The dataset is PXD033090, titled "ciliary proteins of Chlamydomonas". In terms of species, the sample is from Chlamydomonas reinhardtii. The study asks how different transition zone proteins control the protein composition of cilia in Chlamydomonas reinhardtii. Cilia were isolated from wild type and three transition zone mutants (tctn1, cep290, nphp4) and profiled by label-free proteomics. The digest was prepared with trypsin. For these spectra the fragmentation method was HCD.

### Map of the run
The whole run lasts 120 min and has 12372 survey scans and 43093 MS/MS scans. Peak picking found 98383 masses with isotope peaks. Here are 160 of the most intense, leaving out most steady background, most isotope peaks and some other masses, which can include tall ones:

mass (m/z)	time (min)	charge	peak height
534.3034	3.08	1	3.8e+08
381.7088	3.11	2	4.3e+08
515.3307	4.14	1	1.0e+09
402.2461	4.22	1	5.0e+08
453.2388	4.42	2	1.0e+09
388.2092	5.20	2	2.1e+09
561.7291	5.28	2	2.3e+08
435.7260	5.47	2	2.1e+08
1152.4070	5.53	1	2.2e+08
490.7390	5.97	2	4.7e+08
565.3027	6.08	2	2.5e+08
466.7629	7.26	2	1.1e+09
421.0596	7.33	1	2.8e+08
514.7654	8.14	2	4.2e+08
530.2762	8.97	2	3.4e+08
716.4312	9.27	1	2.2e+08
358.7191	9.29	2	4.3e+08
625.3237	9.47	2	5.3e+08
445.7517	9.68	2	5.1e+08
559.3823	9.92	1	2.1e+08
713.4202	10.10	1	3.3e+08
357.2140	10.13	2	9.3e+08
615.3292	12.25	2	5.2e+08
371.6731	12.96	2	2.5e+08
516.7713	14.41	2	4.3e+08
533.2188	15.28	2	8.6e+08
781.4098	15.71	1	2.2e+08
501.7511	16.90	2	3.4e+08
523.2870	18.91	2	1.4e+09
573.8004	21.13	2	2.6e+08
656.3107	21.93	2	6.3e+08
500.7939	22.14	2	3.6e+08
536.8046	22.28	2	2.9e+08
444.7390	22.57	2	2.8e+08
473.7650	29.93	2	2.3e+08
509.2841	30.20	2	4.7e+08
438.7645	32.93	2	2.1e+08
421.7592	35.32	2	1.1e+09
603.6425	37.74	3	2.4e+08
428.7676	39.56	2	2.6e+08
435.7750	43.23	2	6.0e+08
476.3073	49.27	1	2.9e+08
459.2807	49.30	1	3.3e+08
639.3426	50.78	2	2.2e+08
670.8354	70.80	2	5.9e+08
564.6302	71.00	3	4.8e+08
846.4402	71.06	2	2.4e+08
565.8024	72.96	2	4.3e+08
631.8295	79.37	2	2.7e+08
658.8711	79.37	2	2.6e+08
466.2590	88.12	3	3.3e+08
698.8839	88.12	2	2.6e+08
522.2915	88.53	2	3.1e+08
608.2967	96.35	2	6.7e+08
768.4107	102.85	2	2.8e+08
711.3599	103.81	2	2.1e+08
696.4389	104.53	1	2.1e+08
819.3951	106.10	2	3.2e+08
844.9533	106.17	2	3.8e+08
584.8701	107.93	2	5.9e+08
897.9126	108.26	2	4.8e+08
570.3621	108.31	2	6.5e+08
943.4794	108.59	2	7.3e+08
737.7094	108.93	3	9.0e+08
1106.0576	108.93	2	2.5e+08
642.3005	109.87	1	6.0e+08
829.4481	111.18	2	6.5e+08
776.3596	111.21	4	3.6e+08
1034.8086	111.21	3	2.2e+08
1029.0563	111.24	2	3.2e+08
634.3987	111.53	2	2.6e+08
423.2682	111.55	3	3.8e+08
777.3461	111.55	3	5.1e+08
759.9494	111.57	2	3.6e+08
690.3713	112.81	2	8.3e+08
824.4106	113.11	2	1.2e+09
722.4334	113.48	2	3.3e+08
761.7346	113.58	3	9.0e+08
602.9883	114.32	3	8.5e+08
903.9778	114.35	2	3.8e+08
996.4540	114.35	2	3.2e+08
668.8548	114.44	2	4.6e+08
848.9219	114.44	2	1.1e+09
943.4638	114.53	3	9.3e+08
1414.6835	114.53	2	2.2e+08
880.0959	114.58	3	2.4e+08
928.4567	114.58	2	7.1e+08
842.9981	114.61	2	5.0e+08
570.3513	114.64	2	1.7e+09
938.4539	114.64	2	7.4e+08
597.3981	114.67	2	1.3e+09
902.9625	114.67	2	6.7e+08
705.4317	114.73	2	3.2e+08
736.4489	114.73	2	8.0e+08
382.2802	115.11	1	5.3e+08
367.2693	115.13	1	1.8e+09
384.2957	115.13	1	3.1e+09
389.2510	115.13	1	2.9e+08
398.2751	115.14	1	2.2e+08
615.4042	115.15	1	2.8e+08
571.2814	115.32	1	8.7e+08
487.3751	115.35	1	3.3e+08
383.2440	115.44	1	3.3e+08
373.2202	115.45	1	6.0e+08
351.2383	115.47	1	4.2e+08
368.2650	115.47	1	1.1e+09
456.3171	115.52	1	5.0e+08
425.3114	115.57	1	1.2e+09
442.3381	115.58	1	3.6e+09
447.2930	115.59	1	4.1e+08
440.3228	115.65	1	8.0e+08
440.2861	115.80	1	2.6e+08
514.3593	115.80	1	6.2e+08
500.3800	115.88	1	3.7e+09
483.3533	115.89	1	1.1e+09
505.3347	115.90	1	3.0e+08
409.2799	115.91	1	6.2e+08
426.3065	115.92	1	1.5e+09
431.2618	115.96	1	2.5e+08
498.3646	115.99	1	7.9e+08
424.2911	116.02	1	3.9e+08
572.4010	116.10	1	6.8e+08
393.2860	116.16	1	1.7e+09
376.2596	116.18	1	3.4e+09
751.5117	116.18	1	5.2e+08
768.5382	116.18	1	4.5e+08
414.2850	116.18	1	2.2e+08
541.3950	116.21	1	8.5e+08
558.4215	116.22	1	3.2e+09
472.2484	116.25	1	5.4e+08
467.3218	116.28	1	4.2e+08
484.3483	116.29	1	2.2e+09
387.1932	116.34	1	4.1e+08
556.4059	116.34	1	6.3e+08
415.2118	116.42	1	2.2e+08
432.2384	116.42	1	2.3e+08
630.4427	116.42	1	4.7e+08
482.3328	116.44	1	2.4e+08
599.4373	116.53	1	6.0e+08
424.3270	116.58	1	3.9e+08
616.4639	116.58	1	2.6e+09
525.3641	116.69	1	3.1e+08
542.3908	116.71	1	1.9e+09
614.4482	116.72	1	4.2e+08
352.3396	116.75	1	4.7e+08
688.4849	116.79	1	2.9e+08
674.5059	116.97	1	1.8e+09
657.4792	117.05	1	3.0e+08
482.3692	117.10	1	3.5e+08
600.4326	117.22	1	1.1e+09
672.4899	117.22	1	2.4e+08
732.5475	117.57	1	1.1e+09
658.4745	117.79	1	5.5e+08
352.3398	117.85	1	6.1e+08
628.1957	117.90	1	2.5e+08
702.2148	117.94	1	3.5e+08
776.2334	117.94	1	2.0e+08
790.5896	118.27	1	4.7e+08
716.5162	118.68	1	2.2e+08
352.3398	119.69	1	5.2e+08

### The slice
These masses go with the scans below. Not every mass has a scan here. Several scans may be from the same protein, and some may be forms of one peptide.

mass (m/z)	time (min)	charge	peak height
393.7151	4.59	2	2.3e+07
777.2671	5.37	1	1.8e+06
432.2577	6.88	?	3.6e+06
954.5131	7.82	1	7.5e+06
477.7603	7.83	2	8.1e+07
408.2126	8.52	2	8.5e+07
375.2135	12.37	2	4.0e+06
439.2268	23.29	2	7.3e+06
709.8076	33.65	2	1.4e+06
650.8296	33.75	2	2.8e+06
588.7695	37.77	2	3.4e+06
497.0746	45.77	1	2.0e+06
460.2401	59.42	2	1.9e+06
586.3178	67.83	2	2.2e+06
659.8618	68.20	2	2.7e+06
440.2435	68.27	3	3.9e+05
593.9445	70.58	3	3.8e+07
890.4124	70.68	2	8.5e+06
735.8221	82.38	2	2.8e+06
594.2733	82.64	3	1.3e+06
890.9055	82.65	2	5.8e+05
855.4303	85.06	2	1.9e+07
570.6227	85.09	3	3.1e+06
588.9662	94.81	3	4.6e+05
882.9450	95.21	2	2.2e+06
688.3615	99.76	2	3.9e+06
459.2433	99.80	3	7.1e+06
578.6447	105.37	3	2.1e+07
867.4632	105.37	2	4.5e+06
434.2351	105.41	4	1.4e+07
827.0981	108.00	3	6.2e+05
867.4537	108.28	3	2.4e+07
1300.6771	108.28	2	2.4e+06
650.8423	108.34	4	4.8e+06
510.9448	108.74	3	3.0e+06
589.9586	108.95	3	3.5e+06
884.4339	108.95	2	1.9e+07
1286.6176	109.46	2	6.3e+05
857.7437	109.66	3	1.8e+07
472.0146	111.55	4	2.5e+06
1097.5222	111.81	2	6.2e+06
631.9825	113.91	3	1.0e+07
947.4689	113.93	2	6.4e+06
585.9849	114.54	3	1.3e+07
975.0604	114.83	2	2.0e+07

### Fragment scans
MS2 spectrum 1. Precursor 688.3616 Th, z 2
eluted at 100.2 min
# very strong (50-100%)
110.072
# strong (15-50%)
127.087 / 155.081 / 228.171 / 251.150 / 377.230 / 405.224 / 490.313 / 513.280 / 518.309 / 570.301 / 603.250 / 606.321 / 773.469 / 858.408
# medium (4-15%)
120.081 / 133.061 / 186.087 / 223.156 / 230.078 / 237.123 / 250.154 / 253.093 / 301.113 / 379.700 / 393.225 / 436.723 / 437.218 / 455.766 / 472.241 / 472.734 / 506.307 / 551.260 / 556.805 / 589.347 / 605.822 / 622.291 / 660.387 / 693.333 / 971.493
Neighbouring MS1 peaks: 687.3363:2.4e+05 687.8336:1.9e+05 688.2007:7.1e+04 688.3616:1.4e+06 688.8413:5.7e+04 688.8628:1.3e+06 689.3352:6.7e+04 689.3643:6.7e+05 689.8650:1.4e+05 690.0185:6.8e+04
Sequences that fit:
- GPLHLAALHDNAF, 0.99
From: Flagellar associated protein (CHLRE_14g614850v5, A0A2K3CXH6)
Peak identities:
110.072,imm(H)
120.081,imm(F)
127.087,a2
155.081,b2
186.087,NA internal
223.156,LH-CO internal
230.078,DN internal
237.123,y2
250.154,b3-H2O
251.150,LH internal
253.093,HD internal
301.113,DNA internal
377.230,a4
393.225,HLAA internal
405.224,b4
437.218,ALHD internal
455.766,b9++
490.313,a5
513.280,b10++
518.309,b5
570.301,b11++
589.347,b6
603.250,y5
605.822,b12++
660.387,b7
773.469,b8
858.408,y8
971.493,y9

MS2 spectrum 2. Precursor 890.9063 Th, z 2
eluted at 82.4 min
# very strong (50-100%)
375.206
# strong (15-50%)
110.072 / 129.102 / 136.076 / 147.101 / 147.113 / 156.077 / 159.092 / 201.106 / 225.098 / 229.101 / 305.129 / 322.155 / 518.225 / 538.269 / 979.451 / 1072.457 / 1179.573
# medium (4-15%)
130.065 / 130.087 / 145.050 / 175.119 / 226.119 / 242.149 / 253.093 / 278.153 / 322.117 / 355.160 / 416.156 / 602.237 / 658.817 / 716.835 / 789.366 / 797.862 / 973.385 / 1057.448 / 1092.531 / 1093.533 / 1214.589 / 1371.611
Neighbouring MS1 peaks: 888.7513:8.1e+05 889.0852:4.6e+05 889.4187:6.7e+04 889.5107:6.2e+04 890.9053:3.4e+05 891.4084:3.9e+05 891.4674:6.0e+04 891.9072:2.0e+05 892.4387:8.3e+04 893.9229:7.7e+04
Sequences that fit:
- WYN(+0.98)HSLSPQEYPMK, 0.95
From: Flagellar associated protein (CHLRE_14g614850v5, A0A2K3CXH6)
Peak identities:
110.072,imm(H)
129.102,y1-H2O
130.087,y1-NH3
136.076,imm(Y)
147.113,y1
159.092,imm(W)
201.106,PM-CO internal
225.098,HS internal
226.119,PQ internal
229.101,PM internal
253.093,N(+0.98)H internal
278.153,y2
322.155,a2
355.160,PQE internal
375.206,y3
416.156,YN(+0.98)H internal
518.225,PQEY internal
538.269,y4
602.237,b4
658.817,y11++
797.862,y13++
979.451,y8
1092.531,y9
1093.533,y9 isotope
1179.573,y10

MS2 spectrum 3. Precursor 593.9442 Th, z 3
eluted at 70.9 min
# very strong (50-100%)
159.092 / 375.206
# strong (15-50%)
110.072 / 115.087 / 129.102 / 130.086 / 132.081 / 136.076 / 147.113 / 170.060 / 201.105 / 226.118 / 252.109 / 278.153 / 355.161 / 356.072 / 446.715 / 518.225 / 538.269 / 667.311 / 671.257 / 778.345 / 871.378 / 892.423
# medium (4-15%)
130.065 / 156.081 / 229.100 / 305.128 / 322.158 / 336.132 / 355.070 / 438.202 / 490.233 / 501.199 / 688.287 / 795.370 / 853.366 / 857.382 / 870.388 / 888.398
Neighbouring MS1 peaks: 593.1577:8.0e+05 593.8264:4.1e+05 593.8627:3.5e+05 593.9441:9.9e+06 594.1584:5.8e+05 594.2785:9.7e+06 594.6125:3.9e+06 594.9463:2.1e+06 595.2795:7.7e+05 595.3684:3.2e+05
Relative to scan 2, this peptide measures about 0.99 Da lighter. The peaks in common include scan 2's y1, y2, y3 and y4.
Sequences that fit:
- WYNHSLSPQEYPMK, 0.99
From: Flagellar associated protein (CHLRE_14g614850v5, A0A2K3CXH6)
Peak identities:
110.072,imm(H)
129.102,y1-H2O
130.086,y1-NH3
136.076,imm(Y)
147.113,y1
159.092,imm(W)
201.105,PM-CO internal
226.118,PQ internal
229.100,PM internal
252.109,NH internal
278.153,y2
322.158,a2
336.132,b5-NH3++
355.161,PQE internal
375.206,y3
438.202,y7-NH3++
446.715,y7++
490.233,y8++
518.225,PQEY internal
538.269,y4
667.311,y5
671.257,b5-NH3
688.287,b5
778.345,y6-NH3
795.370,y6
870.388,b7-H2O
871.378,b7-NH3
888.398,b7
892.423,y7

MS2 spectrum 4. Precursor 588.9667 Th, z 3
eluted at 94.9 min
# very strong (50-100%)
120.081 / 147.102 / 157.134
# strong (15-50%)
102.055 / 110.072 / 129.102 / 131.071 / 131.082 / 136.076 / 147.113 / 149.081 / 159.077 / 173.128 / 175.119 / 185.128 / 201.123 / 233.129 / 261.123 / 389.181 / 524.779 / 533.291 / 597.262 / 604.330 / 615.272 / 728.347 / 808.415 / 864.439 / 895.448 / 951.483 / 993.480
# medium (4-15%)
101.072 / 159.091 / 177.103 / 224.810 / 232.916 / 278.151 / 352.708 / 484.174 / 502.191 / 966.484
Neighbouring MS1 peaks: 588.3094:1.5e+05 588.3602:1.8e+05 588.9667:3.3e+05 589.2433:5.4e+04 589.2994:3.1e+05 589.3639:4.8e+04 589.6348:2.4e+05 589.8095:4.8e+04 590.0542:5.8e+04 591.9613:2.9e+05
Sequences that fit:
- ISGGGDGALAASGFADATVK, 0.90
From: Flagellar associated protein (CHLRE_14g614850v5, A0A2K3CXH6)
Peak identities:
120.081,imm(F)
129.102,y1-H2O
147.113,y1
173.128,a2
201.123,b2
533.291,y5
597.262,b8-H2O
604.330,y6
615.272,b8
728.347,b9
808.415,y8
895.448,y9
966.484,y10

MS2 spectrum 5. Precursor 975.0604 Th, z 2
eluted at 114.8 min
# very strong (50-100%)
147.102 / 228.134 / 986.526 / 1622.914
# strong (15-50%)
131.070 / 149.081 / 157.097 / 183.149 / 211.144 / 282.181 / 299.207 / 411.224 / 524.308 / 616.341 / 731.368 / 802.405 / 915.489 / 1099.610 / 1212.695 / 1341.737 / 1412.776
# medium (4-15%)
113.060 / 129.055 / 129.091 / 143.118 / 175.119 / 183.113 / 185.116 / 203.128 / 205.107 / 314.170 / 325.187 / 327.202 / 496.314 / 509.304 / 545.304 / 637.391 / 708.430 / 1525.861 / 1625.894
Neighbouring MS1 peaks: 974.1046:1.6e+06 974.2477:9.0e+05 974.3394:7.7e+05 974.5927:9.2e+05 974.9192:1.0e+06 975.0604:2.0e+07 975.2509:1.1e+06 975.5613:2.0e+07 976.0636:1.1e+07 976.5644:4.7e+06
Sequences that fit:
- VGAVPLAELLALADAGLAER, 0.99
From: Flagellar associated protein (CHLRE_14g614850v5, A0A2K3CXH6)
Peak identities:
157.097,b2
175.119,y1
183.149,PL-CO internal
211.144,PL internal
228.134,b3
282.181,PLA internal
299.207,a4
314.170,LAE internal
325.187,GAVP internal
327.202,b4
411.224,PLAE internal
524.308,PLAEL internal
545.304,y5
616.341,y6
637.391,PLAELL internal
731.368,y7
802.405,y8
915.489,y9
986.526,y10
1099.610,y11
1212.695,y12
1341.737,y13
1412.776,y14
1525.861,y15
1622.914,y16

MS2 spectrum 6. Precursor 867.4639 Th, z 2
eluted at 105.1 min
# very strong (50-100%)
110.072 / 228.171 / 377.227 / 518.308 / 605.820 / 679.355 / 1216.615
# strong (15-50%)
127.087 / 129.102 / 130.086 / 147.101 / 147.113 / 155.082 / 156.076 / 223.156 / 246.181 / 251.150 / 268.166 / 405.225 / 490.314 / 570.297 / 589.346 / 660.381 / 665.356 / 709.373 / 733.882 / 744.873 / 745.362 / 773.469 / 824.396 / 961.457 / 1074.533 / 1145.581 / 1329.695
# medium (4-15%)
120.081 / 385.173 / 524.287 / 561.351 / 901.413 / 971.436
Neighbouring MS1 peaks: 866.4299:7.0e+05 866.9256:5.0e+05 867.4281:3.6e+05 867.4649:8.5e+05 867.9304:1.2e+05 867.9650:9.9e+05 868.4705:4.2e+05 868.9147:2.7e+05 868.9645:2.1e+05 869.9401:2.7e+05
Against scan 1, the neutral mass is about 358.20 Da heavier. Shared peaks include that scan's b2, b4, b5, b6, b7, b8, b11++ and b12++. Shifted by that mass: scan 1's y5 to 961.457 (y8 here), y8 to 1216.615 (y11 here), y9 to 1329.695 (y12 here).
Sequences that fit:
- GPLHLAALHDNAFMVK, 0.99
From: Flagellar associated protein (CHLRE_14g614850v5, A0A2K3CXH6)
Peak identities:
110.072,imm(H)
120.081,imm(F)
127.087,a2
129.102,y1-H2O
130.086,y1-NH3
147.113,y1
155.082,b2
223.156,LH-CO internal
228.171,y2-H2O
246.181,y2
251.150,LH internal
268.166,b3
377.227,a4
405.225,b4
490.314,a5
518.308,b5
524.287,y4
561.351,a6
570.297,b11++
589.346,b6
605.820,b12++
660.381,b7
665.356,y12++
679.355,b13++
709.373,y6
733.882,y13++
744.873,b14++
773.469,b8
824.396,y7
961.457,y8
1074.533,y9
1145.581,y10
1216.615,y11
1329.695,y12

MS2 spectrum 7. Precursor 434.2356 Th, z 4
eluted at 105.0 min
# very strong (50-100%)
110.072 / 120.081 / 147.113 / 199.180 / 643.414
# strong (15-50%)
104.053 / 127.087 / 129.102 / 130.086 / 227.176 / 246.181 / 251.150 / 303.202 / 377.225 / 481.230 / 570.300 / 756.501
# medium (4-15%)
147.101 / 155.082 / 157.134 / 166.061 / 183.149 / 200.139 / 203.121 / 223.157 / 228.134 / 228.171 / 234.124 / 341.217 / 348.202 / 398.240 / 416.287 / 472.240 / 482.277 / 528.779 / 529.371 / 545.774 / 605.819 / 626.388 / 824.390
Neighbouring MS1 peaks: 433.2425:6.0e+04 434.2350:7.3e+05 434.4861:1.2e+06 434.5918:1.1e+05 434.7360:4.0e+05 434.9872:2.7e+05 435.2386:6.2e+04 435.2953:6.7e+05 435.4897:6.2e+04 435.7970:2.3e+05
Same neutral mass as scan 6, at another charge and at about the same time. Recurring here: that scan's b2, b11++, b12++, y1, y2 and y7.
Sequences that fit:
- GPLHLAALHDNAFMVK, 0.99
From: Flagellar associated protein (CHLRE_14g614850v5, A0A2K3CXH6)
Peak identities:
104.053,imm(M)
110.072,imm(H)
120.081,imm(F)
127.087,a2
129.102,y1-H2O
130.086,y1-NH3
147.113,y1
155.082,b2
223.157,LH-CO internal
228.171,y2-H2O
246.181,y2
251.150,LH internal
348.202,PLH internal
377.225,y3
481.230,y8++
570.300,b11++
605.819,b12++
824.390,y7

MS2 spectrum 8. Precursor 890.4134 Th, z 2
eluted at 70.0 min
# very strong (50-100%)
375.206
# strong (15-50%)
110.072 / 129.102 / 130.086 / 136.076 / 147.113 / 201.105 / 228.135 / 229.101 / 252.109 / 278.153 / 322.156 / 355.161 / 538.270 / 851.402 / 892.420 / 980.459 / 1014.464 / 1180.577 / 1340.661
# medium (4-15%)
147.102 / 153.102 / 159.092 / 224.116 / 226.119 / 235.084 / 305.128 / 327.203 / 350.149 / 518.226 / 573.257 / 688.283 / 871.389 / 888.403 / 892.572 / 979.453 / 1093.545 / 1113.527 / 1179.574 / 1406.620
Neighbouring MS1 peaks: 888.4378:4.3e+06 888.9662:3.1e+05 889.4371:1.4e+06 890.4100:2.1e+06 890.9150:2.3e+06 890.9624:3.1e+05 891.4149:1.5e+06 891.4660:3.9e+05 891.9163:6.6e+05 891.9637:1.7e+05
The same neutral mass as scan 3, at another charge. Recurring here: that scan's b5, b7, y1, y2, y3, y4 and y7.
Sequences that fit:
- WYNHSLSPQEYPMK, 0.99
From: Flagellar associated protein (CHLRE_14g614850v5, A0A2K3CXH6)
Peak identities:
110.072,imm(H)
129.102,y1-H2O
130.086,y1-NH3
136.076,imm(Y)
147.113,y1
159.092,imm(W)
201.105,PM-CO internal
224.116,NH-CO internal
226.119,PQ internal
229.101,PM internal
252.109,NH internal
278.153,y2
322.156,a2
350.149,b2
355.161,PQE internal
375.206,y3
518.226,PQEY internal
538.270,y4
688.283,b5
888.403,b7
892.420,y7
979.453,y8
1179.574,y10

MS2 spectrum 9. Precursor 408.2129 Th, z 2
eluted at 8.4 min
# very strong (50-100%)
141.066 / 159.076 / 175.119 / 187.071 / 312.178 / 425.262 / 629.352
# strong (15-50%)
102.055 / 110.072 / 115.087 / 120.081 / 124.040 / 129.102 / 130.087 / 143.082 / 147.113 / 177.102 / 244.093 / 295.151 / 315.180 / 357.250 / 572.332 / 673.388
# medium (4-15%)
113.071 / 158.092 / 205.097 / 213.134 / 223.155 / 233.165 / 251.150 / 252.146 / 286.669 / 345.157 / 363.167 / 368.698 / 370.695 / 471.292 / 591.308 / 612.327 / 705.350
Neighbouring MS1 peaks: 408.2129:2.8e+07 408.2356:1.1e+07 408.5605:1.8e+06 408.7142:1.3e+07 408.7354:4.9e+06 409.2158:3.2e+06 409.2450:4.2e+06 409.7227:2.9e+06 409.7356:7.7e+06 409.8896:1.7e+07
Sequences that fit:
- GEGFIHR, 0.95
From: Flagellar associated protein (CHLRE_14g614850v5, A0A2K3CXH6)
Peak identities:
102.055,imm(E)
110.072,imm(H)
120.081,imm(F)
158.092,y1-NH3
159.076,a2
175.119,y1
177.102,GF-CO internal
187.071,b2
205.097,GF internal
223.155,IH-CO internal
244.093,b3
251.150,IH internal
286.669,y4++
295.151,y2-NH3
312.178,y2
315.180,y5++
370.695,y6-H2O++
425.262,y3
572.332,y4
612.327,y5-NH3
629.352,y5

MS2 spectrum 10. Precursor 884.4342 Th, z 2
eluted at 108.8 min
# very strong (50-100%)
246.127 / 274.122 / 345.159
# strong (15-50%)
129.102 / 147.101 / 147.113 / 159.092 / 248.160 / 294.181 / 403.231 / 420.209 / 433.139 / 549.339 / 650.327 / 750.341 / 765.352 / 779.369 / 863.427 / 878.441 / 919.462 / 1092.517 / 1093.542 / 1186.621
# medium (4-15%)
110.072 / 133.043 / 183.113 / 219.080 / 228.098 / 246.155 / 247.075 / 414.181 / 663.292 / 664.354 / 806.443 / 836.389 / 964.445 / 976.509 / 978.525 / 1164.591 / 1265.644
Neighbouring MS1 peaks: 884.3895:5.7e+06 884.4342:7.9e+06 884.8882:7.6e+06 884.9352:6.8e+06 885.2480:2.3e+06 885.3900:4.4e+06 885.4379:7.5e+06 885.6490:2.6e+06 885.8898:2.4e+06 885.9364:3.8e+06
Sequences that fit:
- C(+57.02)LASATADTAAADAAIFK, 0.99
From: Flagellar associated protein (CHLRE_14g614850v5, A0A2K3CXH6)
Peak identities:
129.102,y1-H2O
133.043,a1
147.113,y1
246.127,a2
274.122,b2
294.181,y2
345.159,b3
403.231,AAIF internal
414.181,b4-H2O
549.339,y5
806.443,y8
978.525,y10
1093.542,y11
1164.591,y12
1265.644,y13

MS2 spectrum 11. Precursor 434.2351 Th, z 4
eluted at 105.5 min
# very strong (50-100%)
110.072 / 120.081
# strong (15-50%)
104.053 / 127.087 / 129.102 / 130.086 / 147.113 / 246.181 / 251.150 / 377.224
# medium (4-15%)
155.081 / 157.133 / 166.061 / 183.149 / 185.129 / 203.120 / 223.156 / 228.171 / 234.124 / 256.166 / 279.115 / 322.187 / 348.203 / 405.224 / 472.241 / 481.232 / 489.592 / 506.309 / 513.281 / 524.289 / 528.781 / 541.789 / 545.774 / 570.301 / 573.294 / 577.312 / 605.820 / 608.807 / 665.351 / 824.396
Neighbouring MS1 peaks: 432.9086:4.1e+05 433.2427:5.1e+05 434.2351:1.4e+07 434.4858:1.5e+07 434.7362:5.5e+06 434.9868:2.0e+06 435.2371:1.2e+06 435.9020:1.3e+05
Same neutral mass as scan 6, in a different charge state and at about the same time. Shared peaks include that scan's b4, b11++, b12++, y1, y2, y4, y7 and y12++.
Sequences that fit:
- GPLHLAALHDNAFMVK, 0.99
From: Flagellar associated protein (CHLRE_14g614850v5, A0A2K3CXH6)
Peak identities:
104.053,imm(M)
110.072,imm(H)
120.081,imm(F)
127.087,a2
129.102,y1-H2O
130.086,y1-NH3
147.113,y1
155.081,b2
157.133,LA-CO internal
185.129,LA internal
223.156,LH-CO internal
228.171,y2-H2O
246.181,y2
251.150,LH internal
256.166,LAA internal
279.115,FM internal
322.187,HLA internal
348.203,PLH internal
377.224,y3
405.224,b4
481.232,y8++
489.592,y13+++
513.281,b10++
524.289,y4
570.301,b11++
573.294,y10++
605.820,b12++
608.807,y11++
665.351,y12++
824.396,y7

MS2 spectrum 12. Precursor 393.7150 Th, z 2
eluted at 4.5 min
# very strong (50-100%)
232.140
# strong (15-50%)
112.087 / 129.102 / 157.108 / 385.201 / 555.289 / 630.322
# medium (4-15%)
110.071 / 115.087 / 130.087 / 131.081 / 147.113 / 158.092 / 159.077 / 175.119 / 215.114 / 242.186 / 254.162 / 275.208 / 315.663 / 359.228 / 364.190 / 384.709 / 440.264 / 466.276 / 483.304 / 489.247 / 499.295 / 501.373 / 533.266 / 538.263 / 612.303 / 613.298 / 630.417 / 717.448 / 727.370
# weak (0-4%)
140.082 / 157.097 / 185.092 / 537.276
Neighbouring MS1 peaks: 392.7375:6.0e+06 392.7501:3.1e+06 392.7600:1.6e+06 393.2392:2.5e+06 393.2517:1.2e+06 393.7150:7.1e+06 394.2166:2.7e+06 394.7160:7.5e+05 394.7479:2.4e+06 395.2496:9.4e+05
Sequences that fit:
- RPSVN(+0.98)GR, 0.99
From: Flagellar associated protein (CHLRE_14g614850v5, A0A2K3CXH6)
Peak identities:
112.087,imm(R-NH3)
157.097,PS-CO internal
157.108,y1-H2O
158.092,y1-NH3
175.119,y1
185.092,PS internal
215.114,y2-NH3
232.140,y2
254.162,b2
315.663,y6++
384.709,prec-H2O++
385.201,prec-NH3++
440.264,b4
533.266,y5
537.276,b5-H2O
538.263,b5-NH3
555.289,b5
612.303,b6
613.298,y6-NH3
630.322,y6

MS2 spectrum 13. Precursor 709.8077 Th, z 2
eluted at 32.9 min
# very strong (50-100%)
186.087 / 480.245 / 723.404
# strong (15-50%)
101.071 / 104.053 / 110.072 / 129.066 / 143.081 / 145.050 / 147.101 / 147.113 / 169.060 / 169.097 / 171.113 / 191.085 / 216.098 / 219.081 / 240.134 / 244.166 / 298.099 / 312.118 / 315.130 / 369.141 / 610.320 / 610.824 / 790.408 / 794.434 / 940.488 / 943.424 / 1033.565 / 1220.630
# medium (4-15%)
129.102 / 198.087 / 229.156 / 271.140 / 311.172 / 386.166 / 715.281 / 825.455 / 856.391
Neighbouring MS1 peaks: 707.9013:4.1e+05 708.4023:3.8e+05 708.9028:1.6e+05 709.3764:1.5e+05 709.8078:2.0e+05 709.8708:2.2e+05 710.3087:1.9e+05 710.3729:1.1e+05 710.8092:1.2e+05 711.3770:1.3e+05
Sequences that fit:
- GASMESASATC(+57.02)HPL, 0.80
From: Flagellar associated protein (CHLRE_14g614850v5, A0A2K3CXH6), if the peptide is right
Peak identities:
101.071,a2
104.053,imm(M)
110.072,imm(H)
129.066,b2
198.087,b3-H2O
216.098,b3
229.156,y2
856.391,y8
943.424,y9

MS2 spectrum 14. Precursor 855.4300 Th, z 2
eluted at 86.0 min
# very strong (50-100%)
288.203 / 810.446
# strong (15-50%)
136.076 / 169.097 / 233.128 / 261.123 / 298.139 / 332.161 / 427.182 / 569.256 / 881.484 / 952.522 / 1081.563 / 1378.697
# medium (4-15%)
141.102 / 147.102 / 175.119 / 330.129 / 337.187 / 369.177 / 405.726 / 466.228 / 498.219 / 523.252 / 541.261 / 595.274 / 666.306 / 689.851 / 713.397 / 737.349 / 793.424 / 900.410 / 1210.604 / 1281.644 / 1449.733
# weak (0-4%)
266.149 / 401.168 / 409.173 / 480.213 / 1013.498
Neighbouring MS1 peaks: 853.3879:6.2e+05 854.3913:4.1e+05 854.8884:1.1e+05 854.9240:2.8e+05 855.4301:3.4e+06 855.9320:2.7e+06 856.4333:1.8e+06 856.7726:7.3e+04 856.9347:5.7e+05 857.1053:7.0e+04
Sequences that fit:
- YPAPAEEAAPPAAADLR, 0.99
From: Flagellar associated protein (CHLRE_14g614850v5, A0A2K3CXH6)
Peak identities:
136.076,imm(Y)
141.102,PA-CO internal
169.097,PA internal
175.119,y1
233.128,a2
261.123,b2
266.149,PAP internal
288.203,y2
298.139,PAE internal
330.129,AEE internal
332.161,b3
337.187,PAPA internal
369.177,APAE internal
401.168,AEEA internal
405.726,y8++
427.182,PAEE internal
466.228,PAPAE internal
498.219,PAEEA internal
523.252,PPAAAD internal
569.256,PAEEAA internal
595.274,PAPAEE internal
689.851,y14++
713.397,y7
793.424,y8-NH3
810.446,y8
881.484,y9
900.410,b9
952.522,y10
1081.563,y11
1210.604,y12
1281.644,y13
1378.697,y14
1449.733,y15

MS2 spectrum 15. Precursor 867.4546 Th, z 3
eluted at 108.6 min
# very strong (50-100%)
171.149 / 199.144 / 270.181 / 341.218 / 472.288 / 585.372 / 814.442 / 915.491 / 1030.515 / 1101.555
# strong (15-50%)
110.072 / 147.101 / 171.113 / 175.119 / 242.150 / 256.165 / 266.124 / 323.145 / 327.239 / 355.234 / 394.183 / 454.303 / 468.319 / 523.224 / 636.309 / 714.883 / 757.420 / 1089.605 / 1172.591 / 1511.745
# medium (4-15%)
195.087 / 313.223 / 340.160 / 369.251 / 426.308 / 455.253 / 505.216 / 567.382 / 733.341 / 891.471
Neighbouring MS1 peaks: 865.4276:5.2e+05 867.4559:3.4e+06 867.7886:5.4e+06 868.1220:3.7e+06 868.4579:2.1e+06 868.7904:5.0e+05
Sequences that fit:
- VVAALLEAGHQPNQAADTGGDIPLSR, 0.99
From: Flagellar associated protein (CHLRE_14g614850v5, A0A2K3CXH6)
Peak identities:
110.072,imm(H)
171.113,VA internal
171.149,a2
175.119,y1
195.087,GH internal
199.144,b2
242.150,VAA internal
256.165,AAL internal
266.124,HQ internal
270.181,b3
313.223,a4
323.145,GHQ internal
340.160,QPN internal
341.218,b4
355.234,VAAL internal
369.251,AALL internal
394.183,AGHQ internal
426.308,a5
454.303,b5
472.288,y4
567.382,b6
585.372,y5
714.883,b14++
757.420,y7
814.442,y8
915.491,y9
1030.515,y10
1089.605,b11
1101.555,y11
1172.591,y12
1511.745,y15

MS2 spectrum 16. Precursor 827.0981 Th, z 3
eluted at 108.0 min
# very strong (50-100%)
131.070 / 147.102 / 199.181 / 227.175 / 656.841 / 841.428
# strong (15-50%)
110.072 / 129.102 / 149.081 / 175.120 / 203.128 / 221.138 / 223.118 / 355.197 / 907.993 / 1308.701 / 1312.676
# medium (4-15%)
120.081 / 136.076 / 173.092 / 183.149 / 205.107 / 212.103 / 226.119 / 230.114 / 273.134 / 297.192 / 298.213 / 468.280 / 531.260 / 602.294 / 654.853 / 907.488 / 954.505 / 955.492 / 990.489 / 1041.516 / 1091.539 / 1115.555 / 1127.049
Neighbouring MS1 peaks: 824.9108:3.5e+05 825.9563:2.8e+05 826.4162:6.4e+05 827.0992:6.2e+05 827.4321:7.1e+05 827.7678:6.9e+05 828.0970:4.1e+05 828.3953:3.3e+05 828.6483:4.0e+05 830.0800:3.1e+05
Sequences that fit:
- LLATTADAADDLPEKLPAAAGGGAGGR, 0.90
From: Flagellar associated protein (CHLRE_14g614850v5, A0A2K3CXH6)
Peak identities:
175.120,y1
199.181,a2
227.175,b2
298.213,b3
355.197,PEK internal
468.280,LPEK internal
531.260,y7
602.294,y8
654.853,y15++
841.428,y11
954.505,y12
990.489,y22++
1091.539,y24++
1115.555,b25-H2O++
1127.049,y25++
1308.701,y15

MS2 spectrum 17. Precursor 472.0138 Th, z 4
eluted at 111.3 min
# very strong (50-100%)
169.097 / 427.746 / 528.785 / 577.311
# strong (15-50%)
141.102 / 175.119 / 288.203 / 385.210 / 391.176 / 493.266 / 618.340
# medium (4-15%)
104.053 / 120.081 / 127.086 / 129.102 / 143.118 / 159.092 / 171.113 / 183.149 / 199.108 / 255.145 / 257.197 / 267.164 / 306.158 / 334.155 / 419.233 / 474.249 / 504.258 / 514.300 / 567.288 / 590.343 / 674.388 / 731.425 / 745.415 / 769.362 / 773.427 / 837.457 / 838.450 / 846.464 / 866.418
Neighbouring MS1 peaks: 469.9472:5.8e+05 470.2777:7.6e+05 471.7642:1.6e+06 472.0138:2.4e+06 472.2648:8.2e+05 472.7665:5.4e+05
Sequences that fit:
- KVWFGLPAMPSRPELR as its M+1 isotope, 0.99
From: Flagellar associated protein (CHLRE_14g614850v5, A0A2K3CXH6)
Peak identities:
104.053,imm(M)
120.081,imm(F)
141.102,PA-CO internal
143.118,GL-CO internal
159.092,imm(W)
169.097,PA internal
171.113,GL internal
175.119,y1
288.203,y2
306.158,WF-CO internal
334.155,WF internal
385.210,y10+++
391.176,WFG internal
419.233,y7-NH3++
427.746,y7++
493.266,y8++
504.258,WFGL internal
514.300,y4
528.785,y9++
567.288,PSRPE internal
577.311,y10++
590.343,a5
618.340,b5
731.425,b6
837.457,y7-NH3
846.464,b15-H2O++

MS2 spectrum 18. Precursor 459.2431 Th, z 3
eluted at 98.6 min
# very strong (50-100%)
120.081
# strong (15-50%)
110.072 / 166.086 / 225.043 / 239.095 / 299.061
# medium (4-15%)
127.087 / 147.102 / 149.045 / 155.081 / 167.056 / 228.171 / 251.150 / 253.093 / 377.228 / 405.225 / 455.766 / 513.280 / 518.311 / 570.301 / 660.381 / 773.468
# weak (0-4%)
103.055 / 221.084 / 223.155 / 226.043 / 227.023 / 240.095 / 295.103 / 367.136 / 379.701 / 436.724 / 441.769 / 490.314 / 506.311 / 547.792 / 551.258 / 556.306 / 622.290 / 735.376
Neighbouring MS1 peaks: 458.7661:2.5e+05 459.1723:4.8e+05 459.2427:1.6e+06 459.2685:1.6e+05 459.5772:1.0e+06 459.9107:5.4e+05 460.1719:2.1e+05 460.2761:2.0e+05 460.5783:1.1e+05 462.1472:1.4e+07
The same neutral mass as scan 1, in a different charge state, but 2 min earlier. The peaks in common include that scan's b2, b4, b5, b7, b8, b9++, b10++ and b11++.
Sequences that fit:
- GPLHLAALHDNAF, 0.99
From: Flagellar associated protein (CHLRE_14g614850v5, A0A2K3CXH6)
Peak identities:
110.072,imm(H)
120.081,imm(F)
127.087,a2
155.081,b2
166.086,y1
223.155,LH-CO internal
251.150,LH internal
253.093,HD internal
367.136,HDN internal
377.228,a4
405.225,b4
455.766,b9++
490.314,a5
513.280,b10++
518.311,b5
570.301,b11++
660.381,b7
773.468,b8

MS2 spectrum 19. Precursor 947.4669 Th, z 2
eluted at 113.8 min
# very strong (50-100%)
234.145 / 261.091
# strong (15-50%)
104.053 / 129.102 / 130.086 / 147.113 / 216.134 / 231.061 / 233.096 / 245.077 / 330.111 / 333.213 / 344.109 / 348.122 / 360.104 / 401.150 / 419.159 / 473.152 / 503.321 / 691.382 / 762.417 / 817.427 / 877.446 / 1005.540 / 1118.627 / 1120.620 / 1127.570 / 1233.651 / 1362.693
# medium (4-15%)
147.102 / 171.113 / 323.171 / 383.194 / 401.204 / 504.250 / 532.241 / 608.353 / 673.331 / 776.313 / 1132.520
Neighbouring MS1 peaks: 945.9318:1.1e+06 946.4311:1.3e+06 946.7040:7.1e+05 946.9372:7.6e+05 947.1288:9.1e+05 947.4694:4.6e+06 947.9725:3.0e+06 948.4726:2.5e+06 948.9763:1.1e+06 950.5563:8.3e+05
Sequences that fit:
- MESALEDLKDAGMGLVSK, 0.99
From: Flagellar associated protein (CHLRE_14g614850v5, A0A2K3CXH6)
Peak identities:
104.053,imm(M)
129.102,y1-H2O
130.086,y1-NH3
147.113,y1
171.113,GL internal
216.134,y2-H2O
233.096,a2
234.145,y2
245.077,ED internal
261.091,b2
330.111,b3-H2O
333.213,y3
348.122,b3
401.150,b4-H2O
401.204,ESAL internal
419.159,b4
503.321,y5
504.250,a5
532.241,b5
673.331,y13-NH3++
691.382,y7
762.417,y8
776.313,b7
817.427,y16++
877.446,y9
1005.540,y10
1118.627,y11
1132.520,b10
1233.651,y12
1362.693,y13

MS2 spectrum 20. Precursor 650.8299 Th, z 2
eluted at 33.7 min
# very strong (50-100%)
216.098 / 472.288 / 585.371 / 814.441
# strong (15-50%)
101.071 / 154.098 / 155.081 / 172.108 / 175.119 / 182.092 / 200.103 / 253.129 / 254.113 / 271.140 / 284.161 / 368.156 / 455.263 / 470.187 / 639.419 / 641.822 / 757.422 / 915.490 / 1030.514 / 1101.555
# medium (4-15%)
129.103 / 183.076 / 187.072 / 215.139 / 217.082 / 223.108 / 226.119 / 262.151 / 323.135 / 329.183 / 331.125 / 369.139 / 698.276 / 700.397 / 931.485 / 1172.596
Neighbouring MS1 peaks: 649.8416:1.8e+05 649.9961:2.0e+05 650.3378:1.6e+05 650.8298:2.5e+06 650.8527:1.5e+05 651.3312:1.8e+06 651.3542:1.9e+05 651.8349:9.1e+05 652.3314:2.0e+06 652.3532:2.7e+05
Against scan 15, the neutral mass is about 1299.70 Da lighter. Recurring here: that scan's y4, y5, y7, y8, y9, y10, y11 and y12.
Sequences that fit:
- QAADTGGDIPLSR, 0.99
From: Flagellar associated protein (CHLRE_14g614850v5, A0A2K3CXH6)
Peak identities:
101.071,a1
172.108,a2
175.119,y1
182.092,b2-H2O
183.076,b2-NH3
187.072,AD internal
200.103,b2
216.098,TGG internal
217.082,DT internal
253.129,b3-H2O
254.113,b3-NH3
262.151,y2
271.140,b3
331.125,DTGG internal
368.156,b4-H2O
369.139,b4-NH3
455.263,y4-NH3
470.187,b5-NH3
472.288,y4
585.371,y5
641.822,prec-H2O++
698.276,b8-H2O
700.397,y6
757.422,y7
814.441,y8
915.490,y9
1030.514,y10
1101.555,y11
1172.596,y12

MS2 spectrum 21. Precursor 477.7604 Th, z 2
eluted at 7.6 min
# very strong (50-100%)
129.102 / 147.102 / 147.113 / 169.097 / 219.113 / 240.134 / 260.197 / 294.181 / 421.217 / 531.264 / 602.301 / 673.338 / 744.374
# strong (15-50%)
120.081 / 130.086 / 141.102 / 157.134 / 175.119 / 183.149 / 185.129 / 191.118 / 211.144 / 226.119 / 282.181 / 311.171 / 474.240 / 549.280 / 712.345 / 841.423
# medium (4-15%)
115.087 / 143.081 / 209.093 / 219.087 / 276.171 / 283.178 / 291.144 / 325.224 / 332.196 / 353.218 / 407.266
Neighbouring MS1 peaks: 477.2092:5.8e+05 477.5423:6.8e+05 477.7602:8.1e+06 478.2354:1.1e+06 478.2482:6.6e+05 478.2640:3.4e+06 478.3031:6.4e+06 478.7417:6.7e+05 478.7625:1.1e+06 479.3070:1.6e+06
Against scan 16, the neutral mass is about 1524.77 Da lighter. Recurring here: that scan's y1, y7, y8 and y11.
Sequences that fit:
- LPAAAGGGAGGR, 0.99
From: Flagellar associated protein (CHLRE_14g614850v5, A0A2K3CXH6)
Peak identities:
115.087,AA-CO internal
141.102,PA-CO internal
143.081,AA internal
169.097,PA internal
175.119,y1
183.149,a2
211.144,b2
240.134,PAA internal
282.181,b3
311.171,PAAA internal
325.224,a4
353.218,b4
421.217,y11++
474.240,y6
531.264,y7
602.301,y8
673.338,y9
744.374,y10
841.423,y11

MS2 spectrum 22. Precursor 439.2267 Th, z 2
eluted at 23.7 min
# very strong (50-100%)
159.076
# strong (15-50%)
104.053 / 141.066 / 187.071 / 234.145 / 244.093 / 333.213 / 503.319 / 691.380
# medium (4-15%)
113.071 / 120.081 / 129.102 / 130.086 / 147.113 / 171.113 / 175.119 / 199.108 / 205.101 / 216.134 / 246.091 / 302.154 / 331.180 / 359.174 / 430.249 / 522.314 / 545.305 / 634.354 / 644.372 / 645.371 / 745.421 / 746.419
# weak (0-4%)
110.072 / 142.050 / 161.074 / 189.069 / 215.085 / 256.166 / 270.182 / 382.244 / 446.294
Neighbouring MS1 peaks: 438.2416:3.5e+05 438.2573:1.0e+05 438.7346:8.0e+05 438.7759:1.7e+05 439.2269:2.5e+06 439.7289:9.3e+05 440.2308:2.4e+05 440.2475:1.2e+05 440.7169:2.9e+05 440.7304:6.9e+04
Against scan 19, the neutral mass is about 1016.48 Da lighter. The peaks in common include that scan's y1, y2, y3, y5 and y7.
Sequences that fit:
- DAGMGLVSK, 0.99
From: Flagellar associated protein (CHLRE_14g614850v5, A0A2K3CXH6)
Peak identities:
104.053,imm(M)
129.102,y1-H2O
130.086,y1-NH3
147.113,y1
159.076,a2
161.074,GM-CO internal
171.113,GL internal
187.071,b2
189.069,GM internal
216.134,y2-H2O
234.145,y2
244.093,b3
246.091,GMG internal
270.182,GLV internal
302.154,MGL internal
333.213,y3
359.174,GMGL internal
446.294,y4
503.319,y5
634.354,y6
691.380,y7

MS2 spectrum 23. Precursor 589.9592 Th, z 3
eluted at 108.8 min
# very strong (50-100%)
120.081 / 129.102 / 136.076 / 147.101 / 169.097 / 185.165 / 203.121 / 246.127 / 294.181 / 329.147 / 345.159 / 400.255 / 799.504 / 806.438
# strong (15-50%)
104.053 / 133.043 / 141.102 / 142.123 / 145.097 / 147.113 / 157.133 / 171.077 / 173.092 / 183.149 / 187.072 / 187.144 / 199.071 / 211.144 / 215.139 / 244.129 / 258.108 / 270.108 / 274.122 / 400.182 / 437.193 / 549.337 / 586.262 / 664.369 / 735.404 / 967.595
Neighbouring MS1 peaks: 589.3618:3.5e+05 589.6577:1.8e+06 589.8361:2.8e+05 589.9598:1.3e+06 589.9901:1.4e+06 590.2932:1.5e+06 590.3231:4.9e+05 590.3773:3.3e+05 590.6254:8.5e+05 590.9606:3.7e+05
Same neutral mass as scan 10, at another charge and at about the same time. Recurring here: scan 10's b2, b3, y1, y2, y5 and y8.
Sequences that fit:
- C(+57.02)LASATADTAAADAAIFK, 0.90
From: Flagellar associated protein (CHLRE_14g614850v5, A0A2K3CXH6)
Peak identities:
120.081,imm(F)
129.102,y1-H2O
133.043,a1
147.113,y1
244.129,ATA internal
246.127,a2
258.108,AAD internal
274.122,b2
294.181,y2
329.147,AAAD internal
345.159,b3
549.337,y5
586.262,b6-H2O
664.369,y6
735.404,y7
806.438,y8

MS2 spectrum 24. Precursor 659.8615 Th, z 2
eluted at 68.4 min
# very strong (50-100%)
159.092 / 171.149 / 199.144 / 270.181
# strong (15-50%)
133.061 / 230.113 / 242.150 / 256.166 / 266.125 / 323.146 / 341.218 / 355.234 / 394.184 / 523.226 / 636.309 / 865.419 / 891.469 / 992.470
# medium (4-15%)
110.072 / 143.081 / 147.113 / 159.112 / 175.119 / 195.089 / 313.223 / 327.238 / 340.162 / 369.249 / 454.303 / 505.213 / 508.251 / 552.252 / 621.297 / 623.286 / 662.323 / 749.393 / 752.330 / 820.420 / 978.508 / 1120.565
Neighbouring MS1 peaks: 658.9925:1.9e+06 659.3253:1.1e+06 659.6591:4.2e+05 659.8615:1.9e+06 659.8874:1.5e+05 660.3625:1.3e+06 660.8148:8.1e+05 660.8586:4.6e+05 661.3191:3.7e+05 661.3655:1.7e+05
Compared with scan 15, the neutral mass is about 1281.63 Da lighter. Shared peaks include scan 15's b2, b3, b4 and b5. Shifted by that mass: that scan's y15 to 230.113 (y2 here).
Sequences that fit:
- VVAALLEAGHQPN, 0.99
From: Flagellar associated protein (CHLRE_14g614850v5, A0A2K3CXH6)
Peak identities:
110.072,imm(H)
133.061,y1
143.081,AA internal
171.149,a2
195.089,GH internal
199.144,b2
230.113,y2
242.150,VAA internal
256.166,AAL internal
266.125,HQ internal
270.181,b3
313.223,a4
323.146,GHQ internal
340.162,y3-H2O
341.218,b4
355.234,VAAL internal
369.249,AALL internal
394.184,AGHQ internal
454.303,b5
552.252,y5
623.286,y6
752.330,y7
865.419,y8
978.508,y9
1120.565,y11

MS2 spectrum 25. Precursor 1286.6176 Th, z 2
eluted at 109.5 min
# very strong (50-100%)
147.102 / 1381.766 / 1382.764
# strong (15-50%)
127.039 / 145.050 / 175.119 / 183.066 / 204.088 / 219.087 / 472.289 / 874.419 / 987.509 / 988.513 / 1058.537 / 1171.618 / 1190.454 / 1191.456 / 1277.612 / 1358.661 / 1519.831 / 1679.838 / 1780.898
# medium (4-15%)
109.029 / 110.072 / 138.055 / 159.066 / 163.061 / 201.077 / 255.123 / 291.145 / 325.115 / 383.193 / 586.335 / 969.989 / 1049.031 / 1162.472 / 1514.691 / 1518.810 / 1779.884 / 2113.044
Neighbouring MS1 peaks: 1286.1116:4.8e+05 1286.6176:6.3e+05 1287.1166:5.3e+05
Sequences that fit:
- GASMESASATC(+57.02)HPLLAIC(+57.02)QNPLSR as its M+1 isotope, 0.90
From: Flagellar associated protein (CHLRE_14g614850v5, A0A2K3CXH6)
Peak identities:
110.072,imm(H)
175.119,y1
472.289,y4
586.335,y5
874.419,y7
987.509,y8
988.513,y8 isotope
1058.537,y9
1171.618,y10
1190.454,b12
1191.456,b12 isotope
1277.612,prec-NH3++
1381.766,y12
1382.764,y12 isotope
1518.810,y13
1779.884,y15
1780.898,y15 isotope

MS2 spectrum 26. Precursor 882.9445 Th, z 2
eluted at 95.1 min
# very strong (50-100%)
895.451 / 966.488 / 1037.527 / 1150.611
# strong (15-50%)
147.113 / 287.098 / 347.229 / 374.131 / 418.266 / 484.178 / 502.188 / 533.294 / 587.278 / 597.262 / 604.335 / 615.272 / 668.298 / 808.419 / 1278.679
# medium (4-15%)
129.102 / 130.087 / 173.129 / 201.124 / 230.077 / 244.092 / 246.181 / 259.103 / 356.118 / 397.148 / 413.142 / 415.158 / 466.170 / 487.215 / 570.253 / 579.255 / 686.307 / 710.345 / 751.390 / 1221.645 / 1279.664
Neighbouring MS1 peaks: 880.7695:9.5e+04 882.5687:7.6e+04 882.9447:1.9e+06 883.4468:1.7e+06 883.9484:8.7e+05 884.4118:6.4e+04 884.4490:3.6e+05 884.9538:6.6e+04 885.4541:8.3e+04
The same neutral mass as scan 4, at another charge and at about the same time. The peaks in common include scan 4's b2, b8, y1, y5, y6, y8, y9 and y10.
Sequences that fit:
- ISGGGDGALAASGFADATVK, 0.99
From: Flagellar associated protein (CHLRE_14g614850v5, A0A2K3CXH6)
Peak identities:
129.102,y1-H2O
130.087,y1-NH3
147.113,y1
173.129,a2
201.124,b2
230.077,GGD internal
244.092,DGA internal
246.181,y2
259.103,SGGG internal
287.098,GGGD internal
347.229,y3
418.266,y4
487.215,b6
533.294,y5
587.278,a8
597.262,b8-H2O
604.335,y6
615.272,b8
710.345,b9-H2O
808.419,y8
895.451,y9
966.488,y10
1037.527,y11
1150.611,y12
1221.645,y13
1278.679,y14

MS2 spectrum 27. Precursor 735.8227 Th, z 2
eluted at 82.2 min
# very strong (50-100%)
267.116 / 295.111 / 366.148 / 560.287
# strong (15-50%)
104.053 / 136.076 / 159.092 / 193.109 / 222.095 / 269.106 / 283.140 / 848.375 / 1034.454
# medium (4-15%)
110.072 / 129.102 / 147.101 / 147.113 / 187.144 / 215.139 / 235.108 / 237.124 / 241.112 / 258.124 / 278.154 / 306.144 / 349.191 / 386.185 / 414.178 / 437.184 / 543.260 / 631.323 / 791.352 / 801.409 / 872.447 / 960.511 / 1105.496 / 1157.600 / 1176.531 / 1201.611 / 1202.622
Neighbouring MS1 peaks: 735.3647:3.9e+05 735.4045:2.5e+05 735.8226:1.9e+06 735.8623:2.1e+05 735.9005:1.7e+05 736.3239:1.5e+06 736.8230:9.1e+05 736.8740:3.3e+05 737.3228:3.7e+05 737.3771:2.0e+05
Sequences that fit:
- MYAAWGC(+57.02)APNAMK, 0.99
From: Flagellar associated protein (CHLRE_14g614850v5, A0A2K3CXH6)
Peak identities:
104.053,imm(M)
129.102,y1-H2O
136.076,imm(Y)
147.113,y1
159.092,imm(W)
235.108,YA internal
258.124,AW internal
267.116,a2
278.154,y2
283.140,APN internal
295.111,b2
306.144,YAA internal
349.191,y3
366.148,b3
386.185,AAWG internal
414.178,PNAM internal
437.184,b4
543.260,y5-NH3
560.287,y5
631.323,y6
791.352,y7
848.375,y8
1034.454,y9
1105.496,y10
1176.531,y11

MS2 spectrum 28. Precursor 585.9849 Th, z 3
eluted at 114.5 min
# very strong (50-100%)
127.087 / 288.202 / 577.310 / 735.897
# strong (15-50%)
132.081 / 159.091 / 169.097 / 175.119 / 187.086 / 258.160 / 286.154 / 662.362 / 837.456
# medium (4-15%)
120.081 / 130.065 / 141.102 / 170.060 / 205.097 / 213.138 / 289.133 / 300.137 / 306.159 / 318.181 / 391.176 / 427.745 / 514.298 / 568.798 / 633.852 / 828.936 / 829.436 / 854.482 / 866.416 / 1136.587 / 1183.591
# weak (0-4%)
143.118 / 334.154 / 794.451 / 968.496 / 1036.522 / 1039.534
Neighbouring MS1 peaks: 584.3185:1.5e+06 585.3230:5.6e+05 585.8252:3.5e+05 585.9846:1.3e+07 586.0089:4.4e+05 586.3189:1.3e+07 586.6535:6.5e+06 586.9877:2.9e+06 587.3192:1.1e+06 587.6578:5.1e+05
Sequences that fit:
- VWFGLPAMPSRPELR, 0.99
From: Flagellar associated protein (CHLRE_14g614850v5, A0A2K3CXH6)
Peak identities:
120.081,imm(F)
141.102,PA-CO internal
159.091,imm(W)
169.097,PA internal
175.119,y1
205.097,FG internal
258.160,a2
286.154,b2
288.202,y2
300.137,PAM internal
306.159,WF-CO internal
318.181,FGL internal
334.154,WF internal
391.176,WFG internal
427.745,y7++
514.298,y4
568.798,y10-NH3++
577.310,y10++
633.852,y11++
662.362,y12++
735.897,y13++
828.936,y14++
829.436,y14++ isotope
837.456,y7-NH3
854.482,y7
968.496,y8-NH3
1039.534,y9-NH3
1136.587,y10-NH3

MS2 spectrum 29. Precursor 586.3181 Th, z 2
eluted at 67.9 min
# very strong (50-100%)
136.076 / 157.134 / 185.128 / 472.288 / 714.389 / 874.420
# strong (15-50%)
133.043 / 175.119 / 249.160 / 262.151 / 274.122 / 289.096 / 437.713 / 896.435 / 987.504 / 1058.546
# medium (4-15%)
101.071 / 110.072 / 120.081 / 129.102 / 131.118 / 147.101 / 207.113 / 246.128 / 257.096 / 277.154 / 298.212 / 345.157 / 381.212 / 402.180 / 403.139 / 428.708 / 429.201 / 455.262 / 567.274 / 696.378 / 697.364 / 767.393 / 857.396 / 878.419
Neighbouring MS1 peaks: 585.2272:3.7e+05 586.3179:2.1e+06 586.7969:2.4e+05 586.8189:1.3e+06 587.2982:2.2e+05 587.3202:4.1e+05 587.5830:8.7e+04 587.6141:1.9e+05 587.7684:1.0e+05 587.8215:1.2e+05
Sequences that fit:
- LAIC(+57.02)QNPLSR, 0.99
From: Flagellar associated protein (CHLRE_14g614850v5, A0A2K3CXH6)
Peak identities:
101.071,imm(Q)
133.043,imm(C(cam))
157.134,a2
175.119,y1
185.128,b2
246.128,IC(+57.02)-CO internal
262.151,y2
274.122,IC(+57.02) internal
289.096,C(+57.02)Q internal
298.212,b3
345.157,AIC(+57.02) internal
402.180,IC(+57.02)Q internal
403.139,C(+57.02)QN internal
428.708,y7-H2O++
429.201,y7-NH3++
437.713,y7++
455.262,y4-NH3
472.288,y4
696.378,y6-H2O
697.364,y6-NH3
714.389,y6
857.396,y7-NH3
874.420,y7
987.504,y8
1058.546,y9

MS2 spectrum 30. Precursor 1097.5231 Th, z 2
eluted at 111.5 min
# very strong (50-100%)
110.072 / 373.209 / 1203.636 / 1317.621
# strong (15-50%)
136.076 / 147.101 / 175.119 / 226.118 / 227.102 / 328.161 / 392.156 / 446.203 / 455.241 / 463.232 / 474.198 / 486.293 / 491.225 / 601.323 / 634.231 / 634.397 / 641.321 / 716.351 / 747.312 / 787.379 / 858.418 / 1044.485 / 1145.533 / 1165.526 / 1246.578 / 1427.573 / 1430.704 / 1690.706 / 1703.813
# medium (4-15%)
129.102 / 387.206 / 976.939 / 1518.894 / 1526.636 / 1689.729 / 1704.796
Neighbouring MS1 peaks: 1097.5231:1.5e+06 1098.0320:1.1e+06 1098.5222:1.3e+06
Sequences that fit:
- YGGNVC(+57.02)LLATTADAADDLPEK, 0.99
From: Flagellar associated protein (CHLRE_14g614850v5, A0A2K3CXH6)
Peak identities:
129.102,y1-H2O
136.076,imm(Y)
227.102,PE internal
328.161,GGNV internal
373.209,y3
387.206,C(+57.02)LL internal
392.156,b4
463.232,a5
474.198,b5-NH3
486.293,y4
491.225,b5
601.323,y5
634.231,b6-NH3
716.351,y6
747.312,b7-NH3
787.379,y7
858.418,y8
1044.485,y10
1145.533,y11
1246.578,y12
1317.621,y13
1430.704,y14
1703.813,y16

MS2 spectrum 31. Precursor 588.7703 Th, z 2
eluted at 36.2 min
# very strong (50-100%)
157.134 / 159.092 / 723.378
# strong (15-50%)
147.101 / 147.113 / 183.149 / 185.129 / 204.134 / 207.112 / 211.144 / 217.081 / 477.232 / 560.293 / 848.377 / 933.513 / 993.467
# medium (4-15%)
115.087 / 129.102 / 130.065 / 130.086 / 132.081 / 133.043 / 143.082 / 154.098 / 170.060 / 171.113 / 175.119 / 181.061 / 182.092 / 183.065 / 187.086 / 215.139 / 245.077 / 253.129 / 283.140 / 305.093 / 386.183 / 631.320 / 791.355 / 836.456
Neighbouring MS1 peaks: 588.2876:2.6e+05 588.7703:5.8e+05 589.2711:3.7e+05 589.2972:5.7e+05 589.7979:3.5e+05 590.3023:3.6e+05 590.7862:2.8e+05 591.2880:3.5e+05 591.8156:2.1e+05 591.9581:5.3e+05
Against scan 27, this peptide measures about 294.10 Da lighter. Shared peaks include that scan's y1, y5, y6, y7 and y8. Shifted by that mass: that scan's b4 to 143.082 (b2 here).
Sequences that fit:
- AAWGC(+57.02)APNAMK, 0.99
From: Flagellar associated protein (CHLRE_14g614850v5, A0A2K3CXH6)
Peak identities:
115.087,a2
129.102,y1-H2O
130.086,y1-NH3
133.043,imm(C(cam))
143.082,b2
147.113,y1
159.092,imm(W)
283.140,APN internal
386.183,b4
560.293,y5
631.320,y6
791.355,y7
848.377,y8

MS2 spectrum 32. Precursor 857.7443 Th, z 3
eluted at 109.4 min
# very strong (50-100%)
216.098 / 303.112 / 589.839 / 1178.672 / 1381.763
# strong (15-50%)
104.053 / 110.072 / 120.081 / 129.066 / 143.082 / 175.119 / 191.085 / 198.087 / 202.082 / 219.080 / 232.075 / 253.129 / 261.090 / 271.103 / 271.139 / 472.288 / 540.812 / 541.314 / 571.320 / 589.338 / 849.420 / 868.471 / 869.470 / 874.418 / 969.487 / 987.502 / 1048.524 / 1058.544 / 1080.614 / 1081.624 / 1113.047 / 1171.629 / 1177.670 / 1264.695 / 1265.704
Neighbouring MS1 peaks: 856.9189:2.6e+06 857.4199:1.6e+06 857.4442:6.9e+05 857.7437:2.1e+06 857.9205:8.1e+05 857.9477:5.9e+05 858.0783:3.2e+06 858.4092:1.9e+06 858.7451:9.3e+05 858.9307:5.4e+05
Relative to scan 29, the neutral mass is about 1399.59 Da heavier. Recurring here: that scan's y1, y4, y7, y8 and y9.
Sequences that fit:
- GASMESASATC(+57.02)HPLLAIC(+57.02)QNPLSR, 0.99
From: Flagellar associated protein (CHLRE_14g614850v5, A0A2K3CXH6)
Peak identities:
104.053,imm(M)
110.072,imm(H)
129.066,b2
175.119,y1
198.087,b3-H2O
216.098,b3
472.288,y4
874.418,y7
969.487,y17++
987.502,y8
1048.524,y19++
1058.544,y9
1113.047,y20++
1171.629,y10
1381.763,y12

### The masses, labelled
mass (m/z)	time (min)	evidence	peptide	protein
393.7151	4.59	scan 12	RPSVN(+0.98)GR	Flagellar associated protein (A0A2K3CXH6)
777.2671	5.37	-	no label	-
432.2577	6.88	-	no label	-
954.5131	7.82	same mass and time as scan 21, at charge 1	LPAAAGGGAGGR	Flagellar associated protein (A0A2K3CXH6)
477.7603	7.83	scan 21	LPAAAGGGAGGR	Flagellar associated protein (A0A2K3CXH6)
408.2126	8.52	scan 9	GEGFIHR	Flagellar associated protein (A0A2K3CXH6)
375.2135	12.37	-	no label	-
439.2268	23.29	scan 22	DAGMGLVSK	Flagellar associated protein (A0A2K3CXH6)
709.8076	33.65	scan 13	GASMESASATC(+57.02)HPL (uncertain)	Flagellar associated protein (A0A2K3CXH6), if the peptide is right
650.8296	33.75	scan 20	QAADTGGDIPLSR	Flagellar associated protein (A0A2K3CXH6)
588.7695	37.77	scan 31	AAWGC(+57.02)APNAMK	Flagellar associated protein (A0A2K3CXH6)
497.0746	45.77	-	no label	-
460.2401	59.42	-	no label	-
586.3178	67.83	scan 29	LAIC(+57.02)QNPLSR	Flagellar associated protein (A0A2K3CXH6)
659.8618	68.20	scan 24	VVAALLEAGHQPN	Flagellar associated protein (A0A2K3CXH6)
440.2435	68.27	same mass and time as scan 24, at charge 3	VVAALLEAGHQPN	Flagellar associated protein (A0A2K3CXH6)
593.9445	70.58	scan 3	WYNHSLSPQEYPMK	Flagellar associated protein (A0A2K3CXH6)
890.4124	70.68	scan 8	WYNHSLSPQEYPMK	Flagellar associated protein (A0A2K3CXH6)
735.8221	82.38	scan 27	MYAAWGC(+57.02)APNAMK	Flagellar associated protein (A0A2K3CXH6)
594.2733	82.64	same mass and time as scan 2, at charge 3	WYN(+0.98)HSLSPQEYPMK	Flagellar associated protein (A0A2K3CXH6)
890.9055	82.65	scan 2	WYN(+0.98)HSLSPQEYPMK	Flagellar associated protein (A0A2K3CXH6)
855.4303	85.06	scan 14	YPAPAEEAAPPAAADLR	Flagellar associated protein (A0A2K3CXH6)
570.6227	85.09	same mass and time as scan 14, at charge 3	YPAPAEEAAPPAAADLR	Flagellar associated protein (A0A2K3CXH6)
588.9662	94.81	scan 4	ISGGGDGALAASGFADATVK	Flagellar associated protein (A0A2K3CXH6)
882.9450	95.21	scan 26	ISGGGDGALAASGFADATVK	Flagellar associated protein (A0A2K3CXH6)
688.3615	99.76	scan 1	GPLHLAALHDNAF	Flagellar associated protein (A0A2K3CXH6)
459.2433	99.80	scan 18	GPLHLAALHDNAF	Flagellar associated protein (A0A2K3CXH6)
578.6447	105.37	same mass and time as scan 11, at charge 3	GPLHLAALHDNAFMVK	Flagellar associated protein (A0A2K3CXH6)
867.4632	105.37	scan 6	GPLHLAALHDNAFMVK	Flagellar associated protein (A0A2K3CXH6)
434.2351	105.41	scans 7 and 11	GPLHLAALHDNAFMVK	Flagellar associated protein (A0A2K3CXH6)
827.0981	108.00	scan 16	LLATTADAADDLPEKLPAAAGGGAGGR	Flagellar associated protein (A0A2K3CXH6)
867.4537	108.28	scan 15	VVAALLEAGHQPNQAADTGGDIPLSR	Flagellar associated protein (A0A2K3CXH6)
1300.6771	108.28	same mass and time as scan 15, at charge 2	VVAALLEAGHQPNQAADTGGDIPLSR	Flagellar associated protein (A0A2K3CXH6)
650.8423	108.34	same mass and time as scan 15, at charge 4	VVAALLEAGHQPNQAADTGGDIPLSR	Flagellar associated protein (A0A2K3CXH6)
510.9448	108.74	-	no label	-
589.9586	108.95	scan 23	C(+57.02)LASATADTAAADAAIFK	Flagellar associated protein (A0A2K3CXH6)
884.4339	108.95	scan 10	C(+57.02)LASATADTAAADAAIFK	Flagellar associated protein (A0A2K3CXH6)
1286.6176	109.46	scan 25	GASMESASATC(+57.02)HPLLAIC(+57.02)QNPLSR as its M+1 isotope	Flagellar associated protein (A0A2K3CXH6)
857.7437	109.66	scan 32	GASMESASATC(+57.02)HPLLAIC(+57.02)QNPLSR	Flagellar associated protein (A0A2K3CXH6)
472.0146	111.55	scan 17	KVWFGLPAMPSRPELR as its M+1 isotope	Flagellar associated protein (A0A2K3CXH6)
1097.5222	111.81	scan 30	YGGNVC(+57.02)LLATTADAADDLPEK	Flagellar associated protein (A0A2K3CXH6)
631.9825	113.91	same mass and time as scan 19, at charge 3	MESALEDLKDAGMGLVSK	Flagellar associated protein (A0A2K3CXH6)
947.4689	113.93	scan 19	MESALEDLKDAGMGLVSK	Flagellar associated protein (A0A2K3CXH6)
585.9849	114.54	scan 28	VWFGLPAMPSRPELR	Flagellar associated protein (A0A2K3CXH6)
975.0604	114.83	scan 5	VGAVPLAELLALADAGLAER	Flagellar associated protein (A0A2K3CXH6)

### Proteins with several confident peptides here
- Scans 1, 2, 3, 4, 5, 6, 7, 8, 9, 10, 11, 12, 14, 15, 16, 17, 18, 19, 20, 21, 22, 23, 24, 25, 26, 27, 28, 29, 30, 31 and 32: 23 peptides of Flagellar associated protein (CHLRE_14g614850v5, A0A2K3CXH6). These scans cover residues 422-465, 471-494, 525-540, 562-574, 641-647, 663-695, 769-795, 1209-1226, 1259-1278, 1282-1298, 1304-1317 and 1353-1368 of its 2057 residues. Scan 13 may belong here too.